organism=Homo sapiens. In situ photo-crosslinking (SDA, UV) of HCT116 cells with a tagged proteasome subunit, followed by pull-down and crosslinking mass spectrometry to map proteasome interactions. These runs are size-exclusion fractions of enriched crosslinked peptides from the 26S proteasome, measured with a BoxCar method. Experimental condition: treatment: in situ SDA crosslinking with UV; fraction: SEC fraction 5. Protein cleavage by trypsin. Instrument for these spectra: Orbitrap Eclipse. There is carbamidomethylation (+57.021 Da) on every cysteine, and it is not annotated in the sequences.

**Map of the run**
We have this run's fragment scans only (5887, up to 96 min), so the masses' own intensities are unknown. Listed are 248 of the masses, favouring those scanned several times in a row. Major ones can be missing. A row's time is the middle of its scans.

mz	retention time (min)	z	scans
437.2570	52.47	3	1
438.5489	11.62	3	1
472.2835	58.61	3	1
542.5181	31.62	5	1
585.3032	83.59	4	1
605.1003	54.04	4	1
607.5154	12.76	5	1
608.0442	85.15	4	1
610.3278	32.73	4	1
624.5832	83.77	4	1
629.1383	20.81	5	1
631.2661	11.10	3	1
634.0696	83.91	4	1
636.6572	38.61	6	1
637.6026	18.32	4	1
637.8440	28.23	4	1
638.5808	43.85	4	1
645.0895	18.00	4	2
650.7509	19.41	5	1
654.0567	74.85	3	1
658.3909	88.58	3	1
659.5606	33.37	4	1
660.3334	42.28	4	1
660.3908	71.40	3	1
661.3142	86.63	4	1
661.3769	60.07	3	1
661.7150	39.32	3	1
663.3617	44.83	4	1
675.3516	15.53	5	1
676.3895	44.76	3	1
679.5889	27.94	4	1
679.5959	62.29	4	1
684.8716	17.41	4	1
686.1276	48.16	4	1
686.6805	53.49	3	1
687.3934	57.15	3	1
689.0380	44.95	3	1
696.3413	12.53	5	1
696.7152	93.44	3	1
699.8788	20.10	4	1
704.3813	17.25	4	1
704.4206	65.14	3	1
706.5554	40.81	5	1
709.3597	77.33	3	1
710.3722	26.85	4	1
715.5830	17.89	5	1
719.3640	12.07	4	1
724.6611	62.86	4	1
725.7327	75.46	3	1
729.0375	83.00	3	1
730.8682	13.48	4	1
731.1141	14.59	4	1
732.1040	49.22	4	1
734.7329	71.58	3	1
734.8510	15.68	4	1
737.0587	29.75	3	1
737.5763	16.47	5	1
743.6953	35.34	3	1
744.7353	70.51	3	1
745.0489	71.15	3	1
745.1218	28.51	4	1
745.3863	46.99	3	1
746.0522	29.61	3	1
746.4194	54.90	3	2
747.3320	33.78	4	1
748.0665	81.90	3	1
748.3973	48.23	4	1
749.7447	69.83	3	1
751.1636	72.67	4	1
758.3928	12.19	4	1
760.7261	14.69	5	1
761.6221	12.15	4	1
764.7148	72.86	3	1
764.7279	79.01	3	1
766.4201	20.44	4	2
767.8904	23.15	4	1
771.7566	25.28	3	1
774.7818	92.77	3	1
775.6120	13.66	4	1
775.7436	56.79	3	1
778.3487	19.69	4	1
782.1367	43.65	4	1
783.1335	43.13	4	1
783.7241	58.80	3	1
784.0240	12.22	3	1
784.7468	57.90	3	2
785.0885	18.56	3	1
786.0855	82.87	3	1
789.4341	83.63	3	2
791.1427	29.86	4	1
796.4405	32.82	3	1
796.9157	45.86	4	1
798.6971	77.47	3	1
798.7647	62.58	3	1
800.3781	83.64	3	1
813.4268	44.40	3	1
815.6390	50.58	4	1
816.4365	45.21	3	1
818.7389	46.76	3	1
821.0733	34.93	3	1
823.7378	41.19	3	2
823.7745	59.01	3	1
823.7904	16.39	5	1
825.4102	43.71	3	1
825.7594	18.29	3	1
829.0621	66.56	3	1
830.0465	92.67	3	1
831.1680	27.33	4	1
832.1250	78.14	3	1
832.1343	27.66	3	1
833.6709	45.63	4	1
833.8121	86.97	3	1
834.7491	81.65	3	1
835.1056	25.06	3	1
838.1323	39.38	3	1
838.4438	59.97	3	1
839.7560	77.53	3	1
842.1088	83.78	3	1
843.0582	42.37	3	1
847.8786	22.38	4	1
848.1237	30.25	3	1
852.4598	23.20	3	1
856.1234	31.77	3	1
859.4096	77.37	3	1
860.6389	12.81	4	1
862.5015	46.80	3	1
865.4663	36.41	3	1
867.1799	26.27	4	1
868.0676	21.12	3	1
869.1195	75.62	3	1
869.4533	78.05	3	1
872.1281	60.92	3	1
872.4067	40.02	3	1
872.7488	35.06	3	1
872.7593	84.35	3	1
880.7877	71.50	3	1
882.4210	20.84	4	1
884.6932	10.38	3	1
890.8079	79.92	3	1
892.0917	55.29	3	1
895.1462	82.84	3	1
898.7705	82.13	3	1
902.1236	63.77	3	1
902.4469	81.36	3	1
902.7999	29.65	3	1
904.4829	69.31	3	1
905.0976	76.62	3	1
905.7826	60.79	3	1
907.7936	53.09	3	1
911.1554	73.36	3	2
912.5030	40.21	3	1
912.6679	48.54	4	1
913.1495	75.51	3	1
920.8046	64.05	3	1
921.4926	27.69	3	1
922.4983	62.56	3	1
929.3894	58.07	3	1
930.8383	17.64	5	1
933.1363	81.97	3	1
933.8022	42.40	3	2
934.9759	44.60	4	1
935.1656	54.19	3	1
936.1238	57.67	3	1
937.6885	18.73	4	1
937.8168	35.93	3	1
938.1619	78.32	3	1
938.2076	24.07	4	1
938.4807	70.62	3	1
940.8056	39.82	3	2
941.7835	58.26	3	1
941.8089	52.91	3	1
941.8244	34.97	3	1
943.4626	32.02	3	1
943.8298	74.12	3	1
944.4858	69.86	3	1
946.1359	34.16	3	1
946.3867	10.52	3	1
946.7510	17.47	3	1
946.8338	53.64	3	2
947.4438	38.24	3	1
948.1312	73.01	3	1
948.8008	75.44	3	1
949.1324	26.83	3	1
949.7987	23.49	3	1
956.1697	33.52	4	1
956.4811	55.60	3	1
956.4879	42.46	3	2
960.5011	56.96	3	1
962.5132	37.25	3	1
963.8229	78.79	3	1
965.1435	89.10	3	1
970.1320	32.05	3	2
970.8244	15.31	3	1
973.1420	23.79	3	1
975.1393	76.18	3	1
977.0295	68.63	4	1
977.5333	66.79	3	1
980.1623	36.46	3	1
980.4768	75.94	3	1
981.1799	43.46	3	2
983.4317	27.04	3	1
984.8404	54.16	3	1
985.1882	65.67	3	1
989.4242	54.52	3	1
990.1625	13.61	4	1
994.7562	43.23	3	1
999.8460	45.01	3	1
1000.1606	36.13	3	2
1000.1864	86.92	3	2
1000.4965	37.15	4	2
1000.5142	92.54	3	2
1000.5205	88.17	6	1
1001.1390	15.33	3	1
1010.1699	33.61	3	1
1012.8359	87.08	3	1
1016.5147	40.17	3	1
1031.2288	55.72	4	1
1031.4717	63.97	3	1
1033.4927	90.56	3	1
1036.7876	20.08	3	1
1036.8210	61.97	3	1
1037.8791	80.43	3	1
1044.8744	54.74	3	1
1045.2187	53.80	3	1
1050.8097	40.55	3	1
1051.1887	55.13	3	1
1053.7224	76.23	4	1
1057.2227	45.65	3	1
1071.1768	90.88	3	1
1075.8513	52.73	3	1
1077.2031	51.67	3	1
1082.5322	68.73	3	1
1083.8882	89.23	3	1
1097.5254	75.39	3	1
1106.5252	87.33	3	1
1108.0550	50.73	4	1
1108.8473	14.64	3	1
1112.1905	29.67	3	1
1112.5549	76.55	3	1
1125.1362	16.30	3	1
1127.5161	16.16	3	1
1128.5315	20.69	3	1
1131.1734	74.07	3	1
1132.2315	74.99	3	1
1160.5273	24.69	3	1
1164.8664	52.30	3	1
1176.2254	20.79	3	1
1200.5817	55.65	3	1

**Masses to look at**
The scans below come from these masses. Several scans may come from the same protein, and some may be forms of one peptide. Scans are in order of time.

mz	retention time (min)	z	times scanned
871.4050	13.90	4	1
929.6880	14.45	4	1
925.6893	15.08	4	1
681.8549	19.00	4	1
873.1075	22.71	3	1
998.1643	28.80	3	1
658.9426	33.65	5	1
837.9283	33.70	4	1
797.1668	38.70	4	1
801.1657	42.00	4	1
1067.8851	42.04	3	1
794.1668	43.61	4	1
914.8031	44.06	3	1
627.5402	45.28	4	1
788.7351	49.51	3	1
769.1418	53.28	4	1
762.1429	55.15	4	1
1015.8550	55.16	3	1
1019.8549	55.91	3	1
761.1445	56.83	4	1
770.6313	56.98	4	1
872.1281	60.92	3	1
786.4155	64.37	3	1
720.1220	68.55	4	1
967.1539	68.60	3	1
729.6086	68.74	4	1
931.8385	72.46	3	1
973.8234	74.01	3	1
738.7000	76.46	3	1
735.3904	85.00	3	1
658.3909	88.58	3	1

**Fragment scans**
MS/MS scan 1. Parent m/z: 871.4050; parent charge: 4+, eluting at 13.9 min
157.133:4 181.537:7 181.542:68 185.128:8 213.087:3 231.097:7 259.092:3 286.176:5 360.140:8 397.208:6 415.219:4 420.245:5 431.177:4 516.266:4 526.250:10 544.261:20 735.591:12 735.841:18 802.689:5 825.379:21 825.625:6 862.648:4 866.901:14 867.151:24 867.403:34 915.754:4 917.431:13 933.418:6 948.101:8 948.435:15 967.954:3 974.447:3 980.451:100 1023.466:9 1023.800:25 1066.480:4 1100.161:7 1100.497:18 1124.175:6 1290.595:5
Candidate peptides: {"LATEEPPPRSPPESESEPYTFSHPNNGDVSSK": "highly likely, 90%"}
Interpreted peaks:
  980.451 y(27)^3
  867.403 p-NH3^4+i
  1023.800 y(28)^3+i
  867.151 p-NH3^4
  825.379 y(15)^2
  544.261 b(5)
  1100.497 y(30)^3+i
  948.435 y(26)^3+i
  866.901 p-H2O^4
  917.431 y(9)
  526.250 b(5)-H2O
  1023.466 y(28)^3
  360.140 internal TEE
  185.128 b(2)
  948.101 y(26)^3
  1100.161 y(30)^3
  231.097 internal TE
  933.418 y(17)^2
  397.208 b(4)-H2O
  286.176 b(3)
  420.245 y(4)
  1066.480 y(29)^3
  415.219 b(4)
  915.754 y(25)^3
  157.133 a(2)
  431.177 internal ATEE
  516.266 a(5)
  213.087 internal TE-H2O
  259.092 internal EE

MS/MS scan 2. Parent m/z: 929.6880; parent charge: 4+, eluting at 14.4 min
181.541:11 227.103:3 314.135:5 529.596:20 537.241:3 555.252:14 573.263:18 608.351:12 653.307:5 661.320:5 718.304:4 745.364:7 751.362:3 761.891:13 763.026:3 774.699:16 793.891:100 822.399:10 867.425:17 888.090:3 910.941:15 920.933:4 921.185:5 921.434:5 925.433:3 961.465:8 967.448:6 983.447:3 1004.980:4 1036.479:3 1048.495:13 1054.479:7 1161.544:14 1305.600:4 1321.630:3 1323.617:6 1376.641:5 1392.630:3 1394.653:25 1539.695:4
Candidate peptides: {"AGQGTSAPPEASPTAAPESSTSFPPAPTSGM(+15.99)SHPPPAAR": "highly likely, 90%"}
Interpreted peaks:
  793.891 y(16)^2
  1394.653 b(16)
  529.596 y(16)^3
  573.263 b(7)
  867.425 y(17)^2
  774.699 y(23)^3
  910.941 y(18)^2
  1161.544 y(23)^2
  555.252 b(7)-H2O
  761.891 y(16)-CH4SO^2
  1048.495 y(21)^2
  608.351 y(6)
  961.465 y(19)^2
  1054.479 b(12)
  745.364 y(15)^2
  1323.617 b(15)
  967.448 b(11)
  661.320 y(13)^2
  1376.641 b(16)-H2O
  314.135 internal PES
  1004.980 y(20)^2
  1305.600 b(15)-H2O
  227.103 internal PE
  925.433 p-NH3^4
  888.090 y(27)^3
  1321.630 y(13)

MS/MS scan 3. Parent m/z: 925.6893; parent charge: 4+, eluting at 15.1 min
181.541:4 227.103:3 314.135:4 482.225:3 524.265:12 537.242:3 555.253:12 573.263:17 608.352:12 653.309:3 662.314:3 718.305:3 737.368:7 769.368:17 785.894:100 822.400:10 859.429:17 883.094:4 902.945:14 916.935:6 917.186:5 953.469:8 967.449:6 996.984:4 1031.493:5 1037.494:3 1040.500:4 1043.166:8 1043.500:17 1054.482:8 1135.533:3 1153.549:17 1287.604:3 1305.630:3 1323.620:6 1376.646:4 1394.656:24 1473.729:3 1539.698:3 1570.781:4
Against scan 2, this peptide measures about 15.99 Da lighter. Shared peaks include that scan's b(7), b(11), b(12), b(15), b(16) and y(6). Shifted by that mass, divided by the ion's charge: that scan's y(13) to 1305.630, y(15)^2 to 737.368, y(16)^2 to 785.894, y(16)^3 to 524.265, y(17)^2 to 859.429.
Candidate peptides: {"AGQGTSAPPEASPTAAPESSTSFPPAPTSGMSHPPPAAR": "highly likely, 90%"}
Interpreted peaks:
  785.894 y(16)^2
  1394.656 b(16)
  1043.500 y(32)^3+i
  573.263 b(7)
  859.429 y(17)^2
  769.368 y(23)^3
  1153.549 y(23)^2
  902.945 y(18)^2
  555.253 b(7)-H2O
  608.352 y(6)
  524.265 y(16)^3
  953.469 y(19)^2
  1043.166 y(32)^3
  1054.482 b(12)
  737.368 y(15)^2
  1323.620 b(15)
  967.449 b(11)
  1031.493 y(21)-H2O^2
  314.135 internal PES
  996.984 y(20)^2
  1040.500 y(21)^2
  1376.646 b(16)-H2O
  1570.781 y(16)
  1305.630 y(13)
  227.103 internal PE
  1473.729 y(15)
  482.225 internal PPEAS

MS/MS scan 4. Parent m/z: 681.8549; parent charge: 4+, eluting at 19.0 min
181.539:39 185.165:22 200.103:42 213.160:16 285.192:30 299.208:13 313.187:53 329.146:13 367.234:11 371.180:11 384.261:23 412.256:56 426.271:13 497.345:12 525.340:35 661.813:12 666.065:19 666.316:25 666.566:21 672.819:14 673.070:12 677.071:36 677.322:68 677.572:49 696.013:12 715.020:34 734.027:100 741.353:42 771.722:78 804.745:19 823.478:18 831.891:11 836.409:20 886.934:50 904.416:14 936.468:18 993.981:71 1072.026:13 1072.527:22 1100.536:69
Candidate peptides: {"GAALVLGGVDVTGPHLYSIYPHGSTDK": "highly likely, 90%"}
Interpreted peaks:
  734.027 y(21)^3
  771.722 y(22)^3
  993.981 y(18)^2
  1100.536 y(21)^2
  412.256 b(5)
  313.187 b(4)
  886.934 y(16)^2
  200.103 b(3)
  741.353 y(7)
  525.340 b(6)
  715.020 y(20)^3
  285.192 a(4)
  384.261 a(5)
  185.165 internal LV-CO
  1072.527 y(20)^2+i
  836.409 y(15)^2
  804.745 y(23)^3
  936.468 y(17)^2
  213.160 internal LV
  904.416 y(8)
  329.146 internal GGVD
  1072.026 y(20)^2
  696.013 y(19)^3
  497.345 a(6)
  371.180 y(7)^2

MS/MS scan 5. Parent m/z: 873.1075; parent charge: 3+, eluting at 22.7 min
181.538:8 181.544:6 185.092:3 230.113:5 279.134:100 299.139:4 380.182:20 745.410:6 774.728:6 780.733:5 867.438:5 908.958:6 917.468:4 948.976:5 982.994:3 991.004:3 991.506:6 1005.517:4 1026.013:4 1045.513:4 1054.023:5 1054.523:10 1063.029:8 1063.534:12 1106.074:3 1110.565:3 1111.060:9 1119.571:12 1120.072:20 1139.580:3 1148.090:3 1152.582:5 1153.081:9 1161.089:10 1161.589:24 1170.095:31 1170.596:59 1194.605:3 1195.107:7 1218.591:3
Candidate peptides: {"QTPLTCSGHTRPVVDLAFSGITPY": "highly likely, 90%"}
Interpreted peaks:
  279.134 y(2)
  1170.596 b(22)^2+i
  1170.095 b(22)^2
  1161.589 b(22)-NH3^2
  1120.072 b(21)^2+i
  380.182 y(3)
  1119.571 b(21)^2
  1063.534 b(20)^2+i
  1161.089 b(22)-H2O^2
  1054.523 b(20)-NH3^2
  1111.060 b(21)-NH3^2
  1063.029 b(20)^2
  1195.107 y(22)^2+i
  991.506 b(18)^2+i
  908.958 b(17)-NH3^2
  230.113 b(2)
  1054.023 b(20)-H2O^2
  867.438 p-NH3^3
  917.468 b(17)^2
  1026.013 b(19)-NH3^2
  1194.605 y(22)^2
  991.004 b(18)^2
  1110.565 b(21)-H2O^2

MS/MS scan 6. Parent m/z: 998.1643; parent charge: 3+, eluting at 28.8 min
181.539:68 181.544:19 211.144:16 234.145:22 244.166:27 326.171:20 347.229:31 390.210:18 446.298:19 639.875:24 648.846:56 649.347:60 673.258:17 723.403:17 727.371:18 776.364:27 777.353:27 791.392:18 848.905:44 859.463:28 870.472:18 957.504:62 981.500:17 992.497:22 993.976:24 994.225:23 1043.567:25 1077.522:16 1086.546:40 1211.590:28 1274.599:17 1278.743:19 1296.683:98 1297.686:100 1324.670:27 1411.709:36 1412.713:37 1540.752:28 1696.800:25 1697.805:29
Candidate peptides: {"ETLQEGPKQEALQEDPLESFNYVLSK": "highly likely, 90%"}
Interpreted peaks:
  1297.686 y(11)+i
  1296.683 y(11)
  957.504 y(8)
  649.347 y(11)^2+i
  648.846 y(11)^2
  848.905 b(15)^2
  1086.546 y(9)
  1412.713 y(12)+i
  1411.709 y(12)
  347.229 y(3)
  1697.805 b(15)+i
  1540.752 y(13)
  1211.590 b(11)
  1324.670 b(12)
  1696.800 b(15)
  234.145 y(2)
  992.497 p-NH3^3
  326.171 b(3)-H2O
  446.298 y(4)
  791.392 b(14)^2
  870.472 y(7)
  723.403 y(6)
  211.144 internal PL

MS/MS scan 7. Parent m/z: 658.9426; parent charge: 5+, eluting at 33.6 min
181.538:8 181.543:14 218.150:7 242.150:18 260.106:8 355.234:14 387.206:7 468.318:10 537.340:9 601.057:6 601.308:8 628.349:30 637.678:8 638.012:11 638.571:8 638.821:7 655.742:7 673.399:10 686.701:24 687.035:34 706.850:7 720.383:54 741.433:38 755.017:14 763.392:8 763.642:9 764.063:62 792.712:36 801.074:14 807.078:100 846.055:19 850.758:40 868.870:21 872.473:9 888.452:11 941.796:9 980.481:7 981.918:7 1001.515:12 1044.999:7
Candidate peptides: {"IQLLCLMEMTFTRPANHRQLTFEEIAK": "highly likely, 90%"}
Interpreted peaks:
  807.078 y(20)^3
  764.063 y(19)^3
  720.383 y(18)^3
  850.758 y(21)^3
  741.433 b(6)
  687.035 y(17)^3+i
  628.349 b(5)
  686.701 y(17)^3
  242.150 b(2)
  355.234 b(3)
  1001.515 b(8)
  888.452 y(22)^3
  638.012 y(16)^3+i
  468.318 b(4)
  872.473 b(7)
  941.796 y(23)^3
  637.678 y(16)^3
  387.206 internal LLC
  218.150 y(2)

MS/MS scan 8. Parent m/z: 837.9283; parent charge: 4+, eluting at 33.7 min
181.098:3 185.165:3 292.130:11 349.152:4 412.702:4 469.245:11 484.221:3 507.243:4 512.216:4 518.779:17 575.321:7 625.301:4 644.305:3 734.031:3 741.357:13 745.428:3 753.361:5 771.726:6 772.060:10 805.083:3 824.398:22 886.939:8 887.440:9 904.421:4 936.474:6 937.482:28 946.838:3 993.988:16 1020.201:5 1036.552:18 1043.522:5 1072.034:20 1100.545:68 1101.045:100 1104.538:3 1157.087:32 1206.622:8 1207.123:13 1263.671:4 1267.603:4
Against scan 4, this peptide measures about 624.29 Da heavier. The peaks in common include that scan's y(8), y(16)^2, y(17)^2, y(18)^2, y(20)^2, y(21)^2, y(21)^3 and y(22)^3. Moved by the same mass: that scan's b(3) to 824.398 (b(8) here), b(4) to 937.482 (b(9) here), b(5) to 1036.552 (b(10) here).
Candidate peptides: {"YQGYIGAALVLGGVDVTGPHLYSIYPHGSTDK": "almost certain, 99%"}
Interpreted peaks:
  1101.045 y(21)^2+i
  1100.545 y(21)^2
  1157.087 y(22)^2
  937.482 b(9)
  824.398 b(8)
  1072.034 y(20)^2
  1036.552 b(10)
  993.988 y(18)^2
  1207.123 y(23)^2+i
  741.357 y(7)
  292.130 b(2)
  772.060 y(22)^3+i
  887.440 y(16)^2+i
  886.939 y(16)^2
  1206.622 y(23)^2
  771.726 y(22)^3
  936.474 y(17)^2
  753.361 b(7)
  1043.522 y(19)^2
  349.152 b(3)
  904.421 y(8)
  507.243 y(5)
  512.216 b(4)
  1263.671 b(13)
  625.301 b(5)
  1267.603 y(11)
  734.031 y(21)^3
  1104.538 y(10)
  644.305 y(6)
  484.221 a(4)

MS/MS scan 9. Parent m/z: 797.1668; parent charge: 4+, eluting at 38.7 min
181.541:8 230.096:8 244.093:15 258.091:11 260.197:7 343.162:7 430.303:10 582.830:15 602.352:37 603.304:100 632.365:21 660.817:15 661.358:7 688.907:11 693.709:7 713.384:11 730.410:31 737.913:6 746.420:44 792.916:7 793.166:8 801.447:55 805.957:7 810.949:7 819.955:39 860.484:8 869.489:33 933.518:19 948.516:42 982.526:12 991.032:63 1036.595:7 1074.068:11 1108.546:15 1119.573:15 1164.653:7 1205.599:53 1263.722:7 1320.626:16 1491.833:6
Candidate peptides: {"KLW(+15.99)HQLTLQVLDFVQDPCFAQGDGLIK": "more likely than not, 65%"}
Interpreted peaks:
  603.304 y(11)^2
  991.032 b(16)^2
  801.447 y(8)
  1205.599 y(11)
  746.420 b(12)^2
  948.516 y(9)
  819.955 b(13)^2
  602.352 y(6)
  869.489 b(14)^2
  730.410 y(7)
  632.365 b(10)^2
  933.518 b(15)^2
  1320.626 y(12)
  660.817 y(12)^2
  244.093 internal QD
  582.830 b(9)^2
  1108.546 y(10)
  1119.573 b(18)^2
  982.526 b(16)-NH3^2
  258.091 internal PC
  688.907 b(11)^2
  713.384 y(7)-NH3
  430.303 y(4)
  230.096 internal PC-CO
  860.484 b(14)-H2O^2
  793.166 p-NH3^4+i
  1263.722 b(10)
  343.162 internal VQD
  810.949 b(13)-H2O^2
  260.197 y(2)
  792.916 p-NH3^4
  1164.653 b(9)
  1036.595 b(8)
  1491.833 b(12)
  737.913 b(12)-NH3^2

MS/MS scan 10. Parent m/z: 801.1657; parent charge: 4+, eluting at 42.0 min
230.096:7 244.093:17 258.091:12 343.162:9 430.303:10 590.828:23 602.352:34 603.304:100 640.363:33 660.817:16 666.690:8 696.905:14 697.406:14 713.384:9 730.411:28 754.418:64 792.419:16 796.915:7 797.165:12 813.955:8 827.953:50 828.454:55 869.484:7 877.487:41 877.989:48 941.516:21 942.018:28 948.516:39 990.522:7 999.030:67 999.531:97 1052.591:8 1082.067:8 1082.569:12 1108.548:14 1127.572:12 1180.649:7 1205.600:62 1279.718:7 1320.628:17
Candidate peptides: {"KLW(+31.99)HQLTLQVLDFVQDPCFAQGDGLIK": "more likely than not, 80%"}
Interpreted peaks:
  603.304 y(11)^2
  999.531 b(16)^2+i
  999.030 b(16)^2
  754.418 b(12)^2
  1205.600 y(11)
  828.454 b(13)^2+i
  827.953 b(13)^2
  877.989 b(14)^2+i
  877.487 b(14)^2
  948.516 y(9)
  602.352 y(6)
  640.363 b(10)^2
  730.411 y(7)
  942.018 b(15)^2+i
  590.828 b(9)^2
  941.516 b(15)^2
  1320.628 y(12)
  244.093 internal QD
  660.817 y(12)^2
  1108.548 y(10)
  697.406 b(11)^2+i
  696.905 b(11)^2
  1127.572 b(18)^2
  797.165 p-NH3^4+i
  258.091 internal PC
  430.303 y(4)
  343.162 internal VQD
  713.384 y(7)-NH3
  1052.591 b(8)
  796.915 p-NH3^4
  230.096 internal PC-CO
  1180.649 b(9)
  1279.718 b(10)
  990.522 b(16)-NH3^2

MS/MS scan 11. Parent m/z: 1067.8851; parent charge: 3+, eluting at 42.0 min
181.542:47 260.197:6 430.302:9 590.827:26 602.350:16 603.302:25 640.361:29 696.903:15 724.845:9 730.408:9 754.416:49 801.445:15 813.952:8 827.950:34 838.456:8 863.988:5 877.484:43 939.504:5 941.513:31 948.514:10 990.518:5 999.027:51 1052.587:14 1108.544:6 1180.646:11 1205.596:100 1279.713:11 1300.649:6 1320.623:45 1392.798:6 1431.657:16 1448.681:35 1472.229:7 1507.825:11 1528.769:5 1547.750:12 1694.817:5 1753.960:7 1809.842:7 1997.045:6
Candidate peptides: {"KLW(+31.99)HQLTLQVLDFVQDPCFAQGDGLIK": "more likely than not, 80%"}
Interpreted peaks:
  1205.596 y(11)
  999.027 b(16)^2
  754.416 b(12)^2
  1320.623 y(12)
  877.484 b(14)^2
  1448.681 y(13)
  827.950 b(13)^2
  941.513 b(15)^2
  640.361 b(10)^2
  590.827 b(9)^2
  603.302 y(11)^2
  602.350 y(6)
  1431.657 y(13)-NH3
  696.903 b(11)^2
  801.445 y(8)
  1052.587 b(8)
  1547.750 y(14)
  1507.825 b(12)
  1180.646 b(9)
  1279.713 b(10)
  948.514 y(9)
  724.845 y(13)^2
  730.408 y(7)
  430.302 y(4)
  838.456 b(6)
  1753.960 b(14)
  1809.842 y(16)
  1472.229 y(25)-NH3^2
  1300.649 b(21)^2
  1108.544 y(10)
  1392.798 b(11)
  1997.045 b(16)
  260.197 y(2)
  1528.769 y(26)-NH3^2
  1694.817 y(15)
  990.518 b(16)-NH3^2
  939.504 b(7)

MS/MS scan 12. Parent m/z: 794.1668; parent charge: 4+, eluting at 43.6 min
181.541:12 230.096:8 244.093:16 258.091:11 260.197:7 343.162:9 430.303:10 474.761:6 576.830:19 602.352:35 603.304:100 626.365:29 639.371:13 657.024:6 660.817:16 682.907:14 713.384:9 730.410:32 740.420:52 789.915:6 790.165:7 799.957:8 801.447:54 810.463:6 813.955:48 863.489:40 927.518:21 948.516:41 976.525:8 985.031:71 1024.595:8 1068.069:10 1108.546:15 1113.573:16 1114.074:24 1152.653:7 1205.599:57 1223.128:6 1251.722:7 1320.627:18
Candidate peptides: {"KLW(+3.99)HQLTLQVLDFVQDPCFAQGDGLIK": "more likely than not, 80%"}
Interpreted peaks:
  603.304 y(11)^2
  985.031 b(16)^2
  1205.599 y(11)
  801.447 y(8)
  740.420 b(12)^2
  813.955 b(13)^2
  948.516 y(9)
  863.489 b(14)^2
  602.352 y(6)
  730.410 y(7)
  626.365 b(10)^2
  1114.074 b(18)^2+i
  927.518 b(15)^2
  576.830 b(9)^2
  1320.627 y(12)
  660.817 y(12)^2
  244.093 internal QD
  1113.573 b(18)^2
  1108.546 y(10)
  682.907 b(11)^2
  258.091 internal PC
  430.303 y(4)
  713.384 y(7)-NH3
  343.162 internal VQD
  1024.595 b(8)
  976.525 b(16)-NH3^2
  230.096 internal PC-CO
  1152.653 b(9)
  1251.722 b(10)
  790.165 p-NH3^4+i
  260.197 y(2)
  789.915 p-NH3^4
  657.024 b(16)^3
  810.463 b(6)
  474.761 y(9)^2

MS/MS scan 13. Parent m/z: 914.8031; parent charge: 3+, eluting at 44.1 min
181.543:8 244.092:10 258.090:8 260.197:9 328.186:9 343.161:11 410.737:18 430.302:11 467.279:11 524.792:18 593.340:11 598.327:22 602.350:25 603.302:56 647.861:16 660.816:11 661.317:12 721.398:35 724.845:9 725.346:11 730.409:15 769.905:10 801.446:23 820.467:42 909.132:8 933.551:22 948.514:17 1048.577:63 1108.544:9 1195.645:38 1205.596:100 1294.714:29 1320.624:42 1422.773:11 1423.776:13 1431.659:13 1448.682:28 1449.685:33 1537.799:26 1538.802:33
Candidate peptides: {"HQLTLQVLDFVQDPCFAQGDGLIK": "almost certain, 99%"}
Interpreted peaks:
  1205.596 y(11)
  1048.577 b(9)
  603.302 y(11)^2
  1320.624 y(12)
  820.467 b(7)
  1195.645 b(10)
  721.398 b(6)
  1449.685 y(13)+i
  1538.802 b(13)+i
  1294.714 b(11)
  1448.682 y(13)
  1537.799 b(13)
  602.350 y(6)
  801.446 y(8)
  598.327 b(10)^2
  933.551 b(8)
  524.792 b(9)^2
  410.737 b(7)^2
  948.514 y(9)
  647.861 b(11)^2
  730.409 y(7)
  1431.659 y(13)-NH3
  1423.776 b(12)+i
  661.317 y(12)^2+i
  467.279 b(8)^2
  1422.773 b(12)
  430.302 y(4)
  593.340 b(5)
  343.161 internal VQD
  660.816 y(12)^2
  725.346 y(13)^2+i
  244.092 internal QD
  260.197 y(2)
  724.845 y(13)^2
  328.186 internal VLD
  1108.544 y(10)
  258.090 internal PC
  909.132 p-NH3^3

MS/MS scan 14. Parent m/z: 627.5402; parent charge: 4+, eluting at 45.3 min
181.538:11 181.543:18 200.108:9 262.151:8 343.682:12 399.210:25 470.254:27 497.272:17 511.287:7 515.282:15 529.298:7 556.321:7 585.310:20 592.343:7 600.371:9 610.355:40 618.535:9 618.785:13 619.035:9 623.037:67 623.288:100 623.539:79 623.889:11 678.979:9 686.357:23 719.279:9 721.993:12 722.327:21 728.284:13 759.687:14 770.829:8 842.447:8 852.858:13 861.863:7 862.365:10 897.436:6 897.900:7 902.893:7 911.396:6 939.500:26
Candidate peptides: {"ETIEDVEEMLNNLPGVTSVHSR with a calcium ion in place of two protons (+37.947 Da) (unlocalised)": "about even, 40%"}
Interpreted peaks:
  623.288 p-NH3^4
  623.539 p-NH3^4+i
  623.037 p-H2O^4
  470.254 y(9)^2
  939.500 y(9)
  399.210 y(3)
  686.357 y(6)
  722.327 y(19)^3+i
  585.310 y(5)
  759.687 y(20)^3
  343.682 y(6)^2
  721.993 y(19)^3
  200.108 y(3)^2
  842.447 y(8)
  262.151 y(2)

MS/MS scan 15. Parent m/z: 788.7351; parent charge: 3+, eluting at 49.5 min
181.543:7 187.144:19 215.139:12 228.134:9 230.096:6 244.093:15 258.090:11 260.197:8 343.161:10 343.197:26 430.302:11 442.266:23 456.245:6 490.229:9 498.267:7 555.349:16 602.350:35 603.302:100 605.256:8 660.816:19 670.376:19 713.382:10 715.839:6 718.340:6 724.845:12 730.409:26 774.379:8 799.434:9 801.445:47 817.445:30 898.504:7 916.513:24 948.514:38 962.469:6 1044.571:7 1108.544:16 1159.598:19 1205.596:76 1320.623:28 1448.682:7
Against scan 13, the neutral mass is about 378.20 Da lighter. Recurring here: that scan's y(9), y(10), y(11), y(11)^2, y(12), y(12)^2, y(13) and y(13)^2. Moved by the same mass: that scan's b(5) to 215.139 (b(2) here), b(6) to 343.197 (b(3) here), b(7) to 442.266 (b(4) here), b(8) to 555.349 (b(5) here), b(9) to 670.376 (b(6) here).
Candidate peptides: {"TLQVLDFVQDPCFAQGDGLIK": "almost certain, 99%"}
Interpreted peaks:
  603.302 y(11)^2
  1205.596 y(11)
  801.445 y(8)
  948.514 y(9)
  602.350 y(6)
  817.445 b(7)
  1320.623 y(12)
  343.197 b(3)
  730.409 y(7)
  916.513 b(8)
  442.266 b(4)
  187.144 y(3)^2
  1159.598 b(10)
  670.376 b(6)
  660.816 y(12)^2
  555.349 b(5)
  1108.544 y(10)
  244.093 internal QD
  215.139 b(2)
  724.845 y(13)^2
  430.302 y(4)
  258.090 internal PC
  343.161 internal VQD
  713.382 y(7)-NH3
  228.134 internal QV
  490.229 internal DFVQ
  799.434 b(7)-H2O
  774.379 y(14)^2
  260.197 y(2)
  1044.571 b(9)
  1448.682 y(13)
  898.504 b(8)-H2O
  715.839 y(13)-H2O^2
  456.245 internal QVLD
  230.096 internal PC-CO

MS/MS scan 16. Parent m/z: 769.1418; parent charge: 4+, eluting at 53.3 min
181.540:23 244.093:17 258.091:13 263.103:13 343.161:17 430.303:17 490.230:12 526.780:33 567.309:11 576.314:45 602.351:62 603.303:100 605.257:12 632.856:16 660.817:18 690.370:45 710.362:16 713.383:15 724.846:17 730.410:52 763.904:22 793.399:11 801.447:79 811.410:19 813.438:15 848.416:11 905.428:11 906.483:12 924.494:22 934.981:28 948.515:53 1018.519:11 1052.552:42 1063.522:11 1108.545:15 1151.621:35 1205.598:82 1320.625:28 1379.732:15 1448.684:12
Compared with scan 13, this peptide measures about 331.15 Da heavier. Shared peaks include scan 13's y(9), y(10), y(11), y(11)^2, y(12), y(12)^2, y(13) and y(13)^2. Shifted by that mass, divided by the ion's charge: scan 13's b(5) to 924.494 (b(7) here), b(6) to 1052.552 (b(8) here), b(7) to 1151.621 (b(9) here), b(7)^2 to 576.314 (b(9)^2 here), b(8)^2 to 632.856 (b(10)^2 here).
Candidate peptides: {"LW(+31.99)HQLTLQVLDFVQDPCFAQGDGLIK": "highly likely, 85%"}
Interpreted peaks:
  603.303 y(11)^2
  1205.598 y(11)
  801.447 y(8)
  602.351 y(6)
  948.515 y(9)
  730.410 y(7)
  690.370 b(11)^2
  576.314 b(9)^2
  1052.552 b(8)
  1151.621 b(9)
  526.780 b(8)^2
  934.981 b(15)^2
  1320.625 y(12)
  763.904 b(12)^2
  924.494 b(7)
  811.410 b(6)
  660.817 y(12)^2
  430.303 y(4)
  343.161 internal VQD
  244.093 internal QD
  724.846 y(13)^2
  632.856 b(10)^2
  710.362 b(5)
  713.383 y(7)-NH3
  1108.545 y(10)
  1379.732 b(11)
  813.438 b(13)^2
  258.091 internal PC
  263.103 internal DF
  490.230 internal DFVQ
  1448.684 y(13)
  906.483 b(7)-H2O
  793.399 b(6)-H2O
  1063.522 b(17)^2
  567.309 b(9)-H2O^2
  905.428 y(16)^2

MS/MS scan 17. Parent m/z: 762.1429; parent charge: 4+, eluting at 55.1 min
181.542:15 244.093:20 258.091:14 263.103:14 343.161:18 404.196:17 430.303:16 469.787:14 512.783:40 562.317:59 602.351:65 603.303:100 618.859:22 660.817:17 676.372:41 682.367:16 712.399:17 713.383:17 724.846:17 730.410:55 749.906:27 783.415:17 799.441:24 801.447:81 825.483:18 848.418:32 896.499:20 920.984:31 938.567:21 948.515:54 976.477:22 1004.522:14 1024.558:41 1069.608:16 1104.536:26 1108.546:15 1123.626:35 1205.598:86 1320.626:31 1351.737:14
Against scan 16, the neutral mass is about 28.00 Da lighter. Shared peaks include scan 16's y(8), y(9), y(10), y(11), y(11)^2, y(12), y(12)^2 and y(13)^2. Moved by the same mass, divided by the ion's charge: scan 16's b(5) to 682.367, b(6) to 783.415, b(7) to 896.499, b(8) to 1024.558, b(8)^2 to 512.783.
Candidate peptides: {"LW(+3.99)HQLTLQVLDFVQDPCFAQGDGLIK": "highly likely, 85%"}
Interpreted peaks:
  603.303 y(11)^2
  1205.598 y(11)
  801.447 y(8)
  602.351 y(6)
  562.317 b(9)^2
  730.410 y(7)
  948.515 y(9)
  676.372 b(11)^2
  1024.558 b(8)
  512.783 b(8)^2
  1123.626 b(9)
  920.984 b(15)^2
  1320.626 y(12)
  749.906 b(12)^2
  799.441 b(13)^2
  618.859 b(10)^2
  896.499 b(7)
  244.093 internal QD
  343.161 internal VQD
  660.817 y(12)^2
  783.415 b(6)
  712.399 y(7)-H2O
  724.846 y(13)^2
  713.383 y(7)-NH3
  682.367 b(5)
  430.303 y(4)
  1108.546 y(10)
  1351.737 b(11)
  263.103 internal DF
  258.091 internal PC

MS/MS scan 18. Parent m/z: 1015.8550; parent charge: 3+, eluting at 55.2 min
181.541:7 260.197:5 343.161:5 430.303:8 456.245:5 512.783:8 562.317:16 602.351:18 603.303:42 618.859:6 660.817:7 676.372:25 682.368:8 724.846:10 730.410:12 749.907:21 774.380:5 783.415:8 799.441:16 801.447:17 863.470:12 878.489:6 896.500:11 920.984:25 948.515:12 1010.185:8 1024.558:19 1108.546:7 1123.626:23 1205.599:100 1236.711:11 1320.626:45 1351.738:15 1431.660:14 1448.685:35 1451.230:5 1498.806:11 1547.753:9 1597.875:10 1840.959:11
Same neutral mass as scan 17, at another charge and at about the same time. The peaks in common include scan 17's y(8), y(9), y(10), y(11), y(11)^2, y(12), y(12)^2 and y(13)^2.
Candidate peptides: {"LW(+3.99)HQLTLQVLDFVQDPCFAQGDGLIK": "highly likely, 85%"}
Interpreted peaks:
  1205.599 y(11)
  1320.626 y(12)
  603.303 y(11)^2
  1448.685 y(13)
  920.984 b(15)^2
  676.372 b(11)^2
  1123.626 b(9)
  749.907 b(12)^2
  1024.558 b(8)
  602.351 y(6)
  801.447 y(8)
  799.441 b(13)^2
  562.317 b(9)^2
  1351.738 b(11)
  1431.660 y(13)-NH3
  730.410 y(7)
  948.515 y(9)
  863.470 b(14)^2
  1236.711 b(10)
  1498.806 b(12)
  1840.959 b(15)
  896.500 b(7)
  1597.875 b(13)
  724.846 y(13)^2
  1547.753 y(14)
  1010.185 p-NH3^3
  430.303 y(4)
  512.783 b(8)^2
  682.368 b(5)
  783.415 b(6)
  660.817 y(12)^2
  1108.546 y(10)
  618.859 b(10)^2
  878.489 b(7)-H2O
  260.197 y(2)
  343.161 internal VQD
  456.245 internal QVLD
  774.380 y(14)^2

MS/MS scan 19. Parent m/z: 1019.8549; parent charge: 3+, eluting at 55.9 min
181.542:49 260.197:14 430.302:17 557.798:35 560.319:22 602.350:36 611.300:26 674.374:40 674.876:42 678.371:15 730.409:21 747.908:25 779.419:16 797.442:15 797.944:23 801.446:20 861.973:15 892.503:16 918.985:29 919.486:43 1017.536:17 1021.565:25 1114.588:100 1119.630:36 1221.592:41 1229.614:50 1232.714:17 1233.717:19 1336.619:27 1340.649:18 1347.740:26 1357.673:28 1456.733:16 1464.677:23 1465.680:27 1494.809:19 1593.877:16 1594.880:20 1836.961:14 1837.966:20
Relative to scan 18, this peptide measures about 12.00 Da heavier. The peaks in common include scan 18's y(2), y(4), y(6), y(7) and y(8).
Candidate peptides: {"LWHQLTLQVLDFVQDP(+15.99)CFAQGDGLIK": "more likely than not, 75%"}
Interpreted peaks:
  919.486 b(15)^2+i
  674.876 b(11)^2+i
  1221.592 y(11)
  674.374 b(11)^2
  602.350 y(6)
  1119.630 b(9)
  918.985 b(15)^2
  1336.619 y(12)
  1465.680 y(13)+i
  611.300 y(11)^2
  1347.740 b(11)
  747.908 b(12)^2
  797.944 b(13)^2+i
  1464.677 y(13)
  560.319 b(9)^2
  730.409 y(7)
  801.446 y(8)
  1837.966 b(15)+i
  1594.880 b(13)+i
  1233.717 b(10)+i
  1494.809 b(12)
  1232.714 b(10)
  430.302 y(4)
  1593.877 b(13)
  779.419 b(6)
  892.503 b(7)
  797.442 b(13)^2
  678.371 b(5)
  260.197 y(2)
  1836.961 b(15)

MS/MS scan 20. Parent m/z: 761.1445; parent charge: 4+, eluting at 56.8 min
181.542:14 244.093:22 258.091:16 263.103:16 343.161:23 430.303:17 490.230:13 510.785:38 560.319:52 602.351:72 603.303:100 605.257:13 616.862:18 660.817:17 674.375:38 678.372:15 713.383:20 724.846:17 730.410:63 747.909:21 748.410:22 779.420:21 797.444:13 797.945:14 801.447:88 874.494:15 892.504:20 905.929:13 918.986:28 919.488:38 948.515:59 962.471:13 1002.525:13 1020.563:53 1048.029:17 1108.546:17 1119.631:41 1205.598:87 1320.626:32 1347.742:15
Against scan 17, this peptide measures about 3.99 Da lighter. The peaks in common include that scan's y(8), y(9), y(10), y(11), y(11)^2, y(12), y(12)^2 and y(13)^2. Shifted by that mass, divided by the ion's charge: that scan's b(5) to 678.372, b(6) to 779.420, b(7) to 892.504, b(8) to 1020.563, b(8)^2 to 510.785.
Candidate peptides: {"LWHQLTLQVLDFVQDPCFAQGDGLIK": "almost certain, 99%"}
Interpreted peaks:
  603.303 y(11)^2
  801.447 y(8)
  1205.598 y(11)
  602.351 y(6)
  730.410 y(7)
  948.515 y(9)
  1020.563 b(8)
  560.319 b(9)^2
  1119.631 b(9)
  510.785 b(8)^2
  674.375 b(11)^2
  919.488 b(15)^2+i
  1320.626 y(12)
  918.986 b(15)^2
  343.161 internal VQD
  244.093 internal QD
  748.410 b(12)^2+i
  779.420 b(6)
  747.909 b(12)^2
  892.504 b(7)
  713.383 y(7)-NH3
  616.862 b(10)^2
  1108.546 y(10)
  430.303 y(4)
  660.817 y(12)^2
  724.846 y(13)^2
  258.091 internal PC
  263.103 internal DF
  1347.742 b(11)
  678.372 b(5)
  874.494 b(7)-H2O
  797.945 b(13)^2+i
  797.444 b(13)^2
  490.230 internal DFVQ

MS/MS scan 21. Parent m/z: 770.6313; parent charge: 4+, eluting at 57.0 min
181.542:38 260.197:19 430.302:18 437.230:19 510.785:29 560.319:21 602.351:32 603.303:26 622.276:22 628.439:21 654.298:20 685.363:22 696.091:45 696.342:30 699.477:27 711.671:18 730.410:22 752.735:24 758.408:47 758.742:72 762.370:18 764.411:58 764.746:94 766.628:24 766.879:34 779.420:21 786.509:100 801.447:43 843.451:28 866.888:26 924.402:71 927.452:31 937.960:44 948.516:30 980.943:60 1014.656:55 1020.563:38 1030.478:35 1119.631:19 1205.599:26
Against scan 20, the neutral mass is about 37.95 Da heavier. The peaks in common include that scan's b(9)^2, y(4), y(6), y(7), y(8), y(9), y(11) and y(11)^2. Shifted by that mass, divided by the ion's charge: scan 20's b(15)^2 to 937.960.
Candidate peptides: {"LWHQLTLQVLDFVQDPCFAQGDGLIK plus a calcium ion in place of two protons (+37.947 Da), site not determined": "highly likely, 90%"}
Interpreted peaks:
  924.402 y(16)^2
  980.943 y(17)^2
  937.960 b(15)^2
  801.447 y(8)
  1020.563 b(8)
  1030.478 y(18)^2
  602.351 y(6)
  927.452 y(24)^3
  948.516 y(9)
  510.785 b(8)^2
  866.888 y(15)^2
  1205.599 y(11)
  603.303 y(11)^2
  730.410 y(7)
  779.420 b(6)
  560.319 b(9)^2
  437.230 b(3)
  260.197 y(2)
  1119.631 b(9)
  430.302 y(4)

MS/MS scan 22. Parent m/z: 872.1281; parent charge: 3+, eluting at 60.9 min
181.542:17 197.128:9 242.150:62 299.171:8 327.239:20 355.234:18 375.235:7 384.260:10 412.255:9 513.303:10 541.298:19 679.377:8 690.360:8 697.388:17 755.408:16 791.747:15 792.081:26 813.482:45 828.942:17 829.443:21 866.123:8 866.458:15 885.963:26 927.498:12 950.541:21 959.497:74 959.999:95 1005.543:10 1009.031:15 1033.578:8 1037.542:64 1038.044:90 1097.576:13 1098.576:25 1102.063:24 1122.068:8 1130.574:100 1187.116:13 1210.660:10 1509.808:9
Candidate peptides: {"AGLLGEGVFNFGELLM(+15.99)HPVLESLR": "almost certain, 99%"}
Interpreted peaks:
  1130.574 y(20)^2
  959.999 y(16)^2+i
  1038.044 y(18)^2+i
  959.497 y(16)^2
  1037.542 y(18)^2
  242.150 b(3)
  813.482 y(7)
  885.963 y(15)^2
  792.081 y(21)^3+i
  1098.576 y(20)-CH4SO^2
  1102.063 y(19)^2
  950.541 y(8)
  829.443 y(22)^3
  327.239 a(4)
  541.298 b(6)
  355.234 b(4)
  828.942 y(14)^2
  697.388 b(8)
  755.408 y(13)^2
  791.747 y(21)^3
  866.458 p-NH3^3
  1009.031 y(17)^2
  1097.576 y(9)
  1187.116 y(21)^2
  927.498 y(16)-CH4SO^2
  1005.543 y(18)-CH4SO^2
  1210.660 y(10)
  513.303 a(6)
  384.260 a(5)
  197.128 internal PV
  1509.808 y(13)
  412.255 b(5)
  1122.068 y(20)-NH3^2
  866.123 p-H2O^3
  1033.578 y(9)-CH4SO
  679.377 b(8)-H2O
  375.235 y(3)

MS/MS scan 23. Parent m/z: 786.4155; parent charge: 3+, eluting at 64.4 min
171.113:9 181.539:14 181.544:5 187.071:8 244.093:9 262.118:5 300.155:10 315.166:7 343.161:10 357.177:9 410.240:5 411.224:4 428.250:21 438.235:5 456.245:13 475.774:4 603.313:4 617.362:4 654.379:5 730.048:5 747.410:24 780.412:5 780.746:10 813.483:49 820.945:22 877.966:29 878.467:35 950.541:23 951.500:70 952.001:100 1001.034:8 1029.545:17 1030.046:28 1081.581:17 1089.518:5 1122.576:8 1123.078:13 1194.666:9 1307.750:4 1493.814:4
Candidate peptides: {"LGEGVFNFGELLMHPVLESLR": "almost certain, 99%"}
Interpreted peaks:
  952.001 y(16)^2+i
  951.500 y(16)^2
  813.483 y(7)
  878.467 y(15)^2+i
  877.966 y(15)^2
  1030.046 y(18)^2+i
  747.410 y(13)^2
  950.541 y(8)
  820.945 y(14)^2
  428.250 a(5)
  1081.581 y(9)
  1029.545 y(18)^2
  456.245 b(5)
  1123.078 y(20)^2+i
  343.161 internal GEGV
  780.746 p-NH3^3
  300.155 b(3)
  1194.666 y(10)
  357.177 b(4)
  244.093 internal GEG
  171.113 b(2)
  187.071 internal GE
  1001.034 y(17)^2
  1122.576 y(20)^2
  780.412 p-H2O^3
  262.118 internal FN
  654.379 y(11)^2
  438.235 b(5)-H2O
  475.774 y(8)^2
  1307.750 y(11)
  1493.814 y(13)
  603.313 b(6)
  617.362 y(5)

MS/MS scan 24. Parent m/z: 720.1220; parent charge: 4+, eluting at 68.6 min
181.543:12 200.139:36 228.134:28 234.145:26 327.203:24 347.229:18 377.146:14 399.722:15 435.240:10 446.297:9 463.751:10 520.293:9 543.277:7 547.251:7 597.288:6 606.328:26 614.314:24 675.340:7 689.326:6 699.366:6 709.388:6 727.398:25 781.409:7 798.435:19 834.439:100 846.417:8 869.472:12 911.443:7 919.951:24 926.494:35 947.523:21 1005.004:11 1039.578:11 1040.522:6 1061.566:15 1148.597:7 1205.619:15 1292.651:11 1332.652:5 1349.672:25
Candidate peptides: {"NLVSEAIAAGIFNDLGSGSNIDLCVISK": "almost certain, 99%"}
Interpreted peaks:
  834.439 y(7)
  200.139 a(2)
  926.494 b(10)
  228.134 b(2)
  234.145 y(2)
  606.328 y(5)
  1349.672 y(13)
  727.398 b(7)
  614.314 b(6)
  327.203 b(3)
  919.951 y(17)^2
  947.523 y(8)
  798.435 b(8)
  347.229 y(3)
  1205.619 y(11)
  1061.566 y(9)
  377.146 internal FND
  869.472 b(9)
  1039.578 b(11)
  1292.651 y(12)
  1005.004 y(19)^2
  446.297 y(4)
  846.417 y(16)^2
  675.340 y(13)^2
  1148.597 y(10)
  911.443 y(17)-NH3^2
  781.409 b(8)-NH3
  543.277 b(5)
  709.388 b(7)-H2O
  597.288 b(6)-NH3
  1040.522 y(20)^2
  1332.652 y(13)-NH3

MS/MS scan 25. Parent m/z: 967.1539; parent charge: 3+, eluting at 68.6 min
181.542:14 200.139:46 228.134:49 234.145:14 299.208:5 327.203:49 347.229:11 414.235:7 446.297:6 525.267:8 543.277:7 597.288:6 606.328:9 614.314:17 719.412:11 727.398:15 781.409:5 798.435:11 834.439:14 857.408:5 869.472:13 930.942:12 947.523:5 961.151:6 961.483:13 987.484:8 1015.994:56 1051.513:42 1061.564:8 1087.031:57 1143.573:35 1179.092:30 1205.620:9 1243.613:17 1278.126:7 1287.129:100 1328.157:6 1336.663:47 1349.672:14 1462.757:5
Against scan 24, this peptide measures about 21.98 Da heavier. Recurring here: scan 24's y(3), y(4), y(5), y(7), y(8), y(9), y(11) and y(13). Moved by the same mass, divided by the ion's charge: scan 24's y(16)^2 to 857.408, y(17)^2 to 930.942, y(19)^2 to 1015.994, y(20)^2 to 1051.513.
Candidate peptides: {"NLVSEAIAAGIFNDLGSGSNIDLCVISK, carrying a sodium ion in place of a proton (+21.982 Da) at an undetermined site": "highly likely, 90%"}
Interpreted peaks:
  1287.129 y(25)^2
  1087.031 y(21)^2
  1015.994 y(19)^2
  228.134 b(2)
  327.203 b(3)
  1336.663 y(26)^2
  200.139 a(2)
  1051.513 y(20)^2
  1143.573 y(22)^2
  1179.092 y(23)^2
  614.314 b(6)
  1243.613 y(24)^2
  727.398 b(7)
  1349.672 y(13)
  234.145 y(2)
  834.439 y(7)
  869.472 b(9)
  961.483 p-NH3^3
  930.942 y(17)^2
  719.412 y(6)
  347.229 y(3)
  798.435 b(8)
  606.328 y(5)
  1205.620 y(11)
  1061.564 y(9)
  987.484 y(18)^2
  525.267 b(5)-H2O
  1278.126 y(25)-H2O^2
  543.277 b(5)
  414.235 b(4)
  446.297 y(4)
  961.151 p-H2O^3
  1328.157 y(26)-NH3^2
  597.288 b(6)-NH3
  781.409 b(8)-NH3
  1462.757 y(14)
  299.208 a(3)
  857.408 y(16)^2
  947.523 y(8)

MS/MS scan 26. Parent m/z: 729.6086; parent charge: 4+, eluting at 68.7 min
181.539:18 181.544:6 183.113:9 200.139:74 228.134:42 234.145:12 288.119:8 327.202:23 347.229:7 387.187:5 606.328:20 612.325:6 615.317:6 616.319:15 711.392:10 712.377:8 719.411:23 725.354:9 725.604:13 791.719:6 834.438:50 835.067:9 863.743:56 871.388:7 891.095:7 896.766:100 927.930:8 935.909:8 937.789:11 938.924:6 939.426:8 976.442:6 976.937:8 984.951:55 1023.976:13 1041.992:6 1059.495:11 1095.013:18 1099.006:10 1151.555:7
Candidate peptides: {"NLVSEAIAAGIFNDLGSGSNIDLCVISK with a calcium ion in place of two protons (+37.947 Da); the site is not settled": "about even, 40%"}
Interpreted peaks:
  200.139 a(2)
  834.438 y(7)
  228.134 b(2)
  719.411 y(6)
  327.202 b(3)
  606.328 y(5)
  1095.013 y(21)^2
  725.604 p-NH3^4+i
  1023.976 y(19)^2
  234.145 y(2)
  1059.495 y(20)^2
  725.354 p-NH3^4
  288.119 internal SEA
  939.426 y(17)^2+i
  1151.555 y(22)^2
  347.229 y(3)
  938.924 y(17)^2
  387.187 internal VSEA

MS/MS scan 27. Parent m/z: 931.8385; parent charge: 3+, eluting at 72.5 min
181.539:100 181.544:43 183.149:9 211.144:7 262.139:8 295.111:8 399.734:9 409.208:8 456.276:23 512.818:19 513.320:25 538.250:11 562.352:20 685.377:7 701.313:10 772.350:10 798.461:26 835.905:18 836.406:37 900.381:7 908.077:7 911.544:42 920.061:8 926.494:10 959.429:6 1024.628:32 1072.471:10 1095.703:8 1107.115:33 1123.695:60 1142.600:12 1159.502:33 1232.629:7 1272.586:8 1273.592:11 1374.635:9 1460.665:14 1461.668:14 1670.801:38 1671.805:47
Candidate peptides: {"RINGPFLIIVPLSTLSNWAYEFDK": "almost certain, 99%"}
Interpreted peaks:
  1123.695 b(10)
  1671.805 y(14)+i
  911.544 b(8)
  1670.801 y(14)
  1159.502 y(9)
  1024.628 b(9)
  798.461 b(7)
  456.276 b(8)^2
  562.352 b(10)^2
  512.818 b(9)^2
  835.905 y(14)^2
  1461.668 y(12)+i
  1460.665 y(12)
  1273.592 y(10)+i
  538.250 y(4)
  1072.471 y(8)
  701.313 y(5)
  772.350 y(6)
  399.734 b(7)^2
  183.149 internal PL-CO
  1095.703 a(10)
  409.208 y(3)
  262.139 y(2)
  1272.586 y(10)
  685.377 b(6)
  211.144 internal PL

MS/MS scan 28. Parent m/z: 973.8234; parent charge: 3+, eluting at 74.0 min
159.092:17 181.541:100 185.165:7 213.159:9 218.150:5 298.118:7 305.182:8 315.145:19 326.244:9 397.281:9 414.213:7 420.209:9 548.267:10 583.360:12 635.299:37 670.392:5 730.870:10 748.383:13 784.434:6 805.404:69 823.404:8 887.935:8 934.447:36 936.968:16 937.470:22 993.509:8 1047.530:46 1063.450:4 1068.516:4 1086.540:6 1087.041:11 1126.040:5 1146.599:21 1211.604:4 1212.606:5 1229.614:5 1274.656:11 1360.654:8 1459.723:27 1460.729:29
Candidate peptides: {"VLLAWSGGPSSSSMVWQVLEGLSQDSAK": "almost certain, 99%"}
Interpreted peaks:
  805.404 y(8)
  1047.530 y(10)
  635.299 y(6)
  934.447 y(9)
  1460.729 y(13)
  1459.723 b(15)
  1146.599 y(11)
  315.145 internal WQ
  159.092 Imm-W
  748.383 y(7)
  583.360 b(5)
  1274.656 y(12)
  730.870 y(13)^2
  548.267 y(5)
  397.281 b(4)
  420.209 y(4)
  326.244 b(3)
  213.159 b(2)
  305.182 y(3)
  1360.654 b(14)
  414.213 internal VWQ
  185.165 a(2)
  784.434 b(8)
  1229.614 b(13)
  218.150 y(2)
  670.392 b(6)
  1212.606 b(13)-H2O+i
  1211.604 b(13)-H2O
  1068.516 y(20)^2

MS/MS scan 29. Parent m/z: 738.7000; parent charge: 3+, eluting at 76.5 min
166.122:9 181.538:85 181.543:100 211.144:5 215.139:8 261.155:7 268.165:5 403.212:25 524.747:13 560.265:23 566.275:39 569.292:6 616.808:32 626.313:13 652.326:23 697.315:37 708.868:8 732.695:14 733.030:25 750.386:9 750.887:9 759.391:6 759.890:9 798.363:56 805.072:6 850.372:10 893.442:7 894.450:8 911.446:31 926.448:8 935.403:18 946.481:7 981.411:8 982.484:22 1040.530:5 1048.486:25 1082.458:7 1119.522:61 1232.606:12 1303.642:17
Candidate peptides: {"(-17.03)-QNEQMHALLAIALTMYPMR": "almost certain, 99%"}
Interpreted peaks:
  1119.522 b(10)
  798.363 y(6)
  566.275 y(4)
  697.315 y(5)
  616.808 b(11)^2
  911.446 y(7)
  403.212 y(3)
  733.030 p-NH3^3
  1048.486 b(9)
  652.326 b(12)^2
  560.265 b(10)^2
  982.484 y(8)
  935.403 b(8)
  1303.642 b(12)
  732.695 p-H2O^3
  524.747 b(9)^2
  1232.606 b(11)
  750.887 b(14)-H2O^2+i
  750.386 b(14)-H2O^2
  759.890 b(14)^2+i
  215.139 internal LT
  894.450 y(7)-H2O+i
  708.868 b(13)^2
  893.442 y(7)-H2O
  759.391 b(14)^2

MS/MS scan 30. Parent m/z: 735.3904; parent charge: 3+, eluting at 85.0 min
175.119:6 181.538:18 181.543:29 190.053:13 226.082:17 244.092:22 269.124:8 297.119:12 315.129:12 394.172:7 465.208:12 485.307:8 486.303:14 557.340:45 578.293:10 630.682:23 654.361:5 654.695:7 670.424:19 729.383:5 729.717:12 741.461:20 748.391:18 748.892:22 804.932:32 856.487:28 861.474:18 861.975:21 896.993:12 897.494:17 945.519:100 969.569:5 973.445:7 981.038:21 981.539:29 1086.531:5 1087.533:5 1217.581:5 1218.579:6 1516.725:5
Candidate peptides: none found

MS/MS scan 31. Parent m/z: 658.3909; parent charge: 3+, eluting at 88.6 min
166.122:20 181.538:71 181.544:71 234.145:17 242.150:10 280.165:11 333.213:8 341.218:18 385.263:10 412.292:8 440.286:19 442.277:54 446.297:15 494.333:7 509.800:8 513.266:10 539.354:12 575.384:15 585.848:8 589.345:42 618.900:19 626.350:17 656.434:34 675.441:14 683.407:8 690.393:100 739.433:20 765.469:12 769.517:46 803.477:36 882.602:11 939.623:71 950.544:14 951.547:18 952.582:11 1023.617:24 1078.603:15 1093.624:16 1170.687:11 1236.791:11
Candidate peptides: {"VGLAVVGSVLGAFLTFPGLR": "almost certain, 99%"}
Interpreted peaks:
  690.393 y(6)
  442.277 y(4)
  589.345 y(5)
  803.477 y(7)
  1023.617 b(12)
  440.286 b(5)
  341.218 b(4)
  1078.603 y(10)
  950.544 y(8)
  539.354 b(6)
  1170.687 b(13)
  952.582 b(11)
  242.150 internal GLA
  412.292 a(5)
  683.407 b(8)

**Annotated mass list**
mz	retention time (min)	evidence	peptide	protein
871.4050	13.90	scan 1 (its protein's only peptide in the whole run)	LATEEPPPRSPPESESEPYTFSHPNNGDVSSK	CDCP1 (rests on one peptide)
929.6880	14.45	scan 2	AGQGTSAPPEASPTAAPESSTSFPPAPTSGM(+15.99)SHPPPAAR	RAD23A
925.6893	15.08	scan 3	AGQGTSAPPEASPTAAPESSTSFPPAPTSGMSHPPPAAR	RAD23A
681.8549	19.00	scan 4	GAALVLGGVDVTGPHLYSIYPHGSTDK	PSMB7
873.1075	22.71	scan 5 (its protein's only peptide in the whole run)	QTPLTCSGHTRPVVDLAFSGITPY	STRAP (rests on one peptide)
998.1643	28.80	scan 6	ETLQEGPKQEALQEDPLESFNYVLSK	ERCC6L
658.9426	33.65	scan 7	IQLLCLMEMTFTRPANHRQLTFEEIAK	PSMD13
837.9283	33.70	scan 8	YQGYIGAALVLGGVDVTGPHLYSIYPHGSTDK	PSMB7
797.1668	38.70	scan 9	KLW(+15.99)HQLTLQVLDFVQDPCFAQGDGLIK (uncertain)	PSMD13, if the peptide is right
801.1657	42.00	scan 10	KLW(+31.99)HQLTLQVLDFVQDPCFAQGDGLIK (uncertain)	PSMD13, if the peptide is right
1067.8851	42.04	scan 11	KLW(+31.99)HQLTLQVLDFVQDPCFAQGDGLIK (uncertain)	PSMD13, if the peptide is right
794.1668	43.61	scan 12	KLW(+3.99)HQLTLQVLDFVQDPCFAQGDGLIK (uncertain)	PSMD13, if the peptide is right
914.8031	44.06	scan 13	HQLTLQVLDFVQDPCFAQGDGLIK	PSMD13
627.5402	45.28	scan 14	ETIEDVEEMLNNLPGVTSVHSR with a calcium ion in place of two protons (+37.947 Da); the site is not settled (only a guess)	PSMD13, if the peptide is right
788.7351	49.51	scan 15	TLQVLDFVQDPCFAQGDGLIK	PSMD13
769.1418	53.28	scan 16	LW(+31.99)HQLTLQVLDFVQDPCFAQGDGLIK	PSMD13
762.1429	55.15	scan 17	LW(+3.99)HQLTLQVLDFVQDPCFAQGDGLIK	PSMD13
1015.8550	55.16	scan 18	LW(+3.99)HQLTLQVLDFVQDPCFAQGDGLIK	PSMD13
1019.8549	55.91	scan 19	LWHQLTLQVLDFVQDP(+15.99)CFAQGDGLIK (uncertain)	PSMD13, if the peptide is right
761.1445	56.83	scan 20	LWHQLTLQVLDFVQDPCFAQGDGLIK	PSMD13
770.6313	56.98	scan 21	LWHQLTLQVLDFVQDPCFAQGDGLIK with a calcium ion in place of two protons (+37.947 Da) (unlocalised)	PSMD13
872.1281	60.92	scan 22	AGLLGEGVFNFGELLM(+15.99)HPVLESLR	PSMD13
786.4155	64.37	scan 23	LGEGVFNFGELLMHPVLESLR	PSMD13
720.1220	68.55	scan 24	NLVSEAIAAGIFNDLGSGSNIDLCVISK	PSMB7
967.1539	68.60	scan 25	NLVSEAIAAGIFNDLGSGSNIDLCVISK plus a sodium ion in place of a proton (+21.982 Da), site not determined	PSMB7
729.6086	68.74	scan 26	NLVSEAIAAGIFNDLGSGSNIDLCVISK + a calcium ion in place of two protons (+37.947 Da) (site open) (only a guess)	PSMB7, if the peptide is right
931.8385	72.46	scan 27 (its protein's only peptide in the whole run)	RINGPFLIIVPLSTLSNWAYEFDK	SMARCA4 (rests on one peptide)
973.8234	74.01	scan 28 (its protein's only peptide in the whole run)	VLLAWSGGPSSSSMVWQVLEGLSQDSAK	CTU2 (rests on one peptide)
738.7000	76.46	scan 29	(-17.03)-QNEQMHALLAIALTMYPMR	EIF3L
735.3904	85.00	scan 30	no label	-
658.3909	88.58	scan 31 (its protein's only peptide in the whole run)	VGLAVVGSVLGAFLTFPGLR	TMEM161A (rests on one peptide)

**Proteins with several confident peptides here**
- Scans 4, 8, 24 and 25: 3 peptides of Proteasome subunit beta type-7 (PSMB7, Q99436). These scans cover residues 133-164 and 196-223 of its 277 residues. Scan 26 may belong here too.
- Scans 7, 13, 15, 16, 17, 18, 20, 21, 22 and 23: 6 peptides of 26S proteasome non-ATPase regulatory subunit 13 (PSMD13, Q9UNM6). These scans cover residues 33-58, 203-226 and 272-298 of its 376 residues. Scans 9, 10, 11, 12, 14 and 19 may belong here too.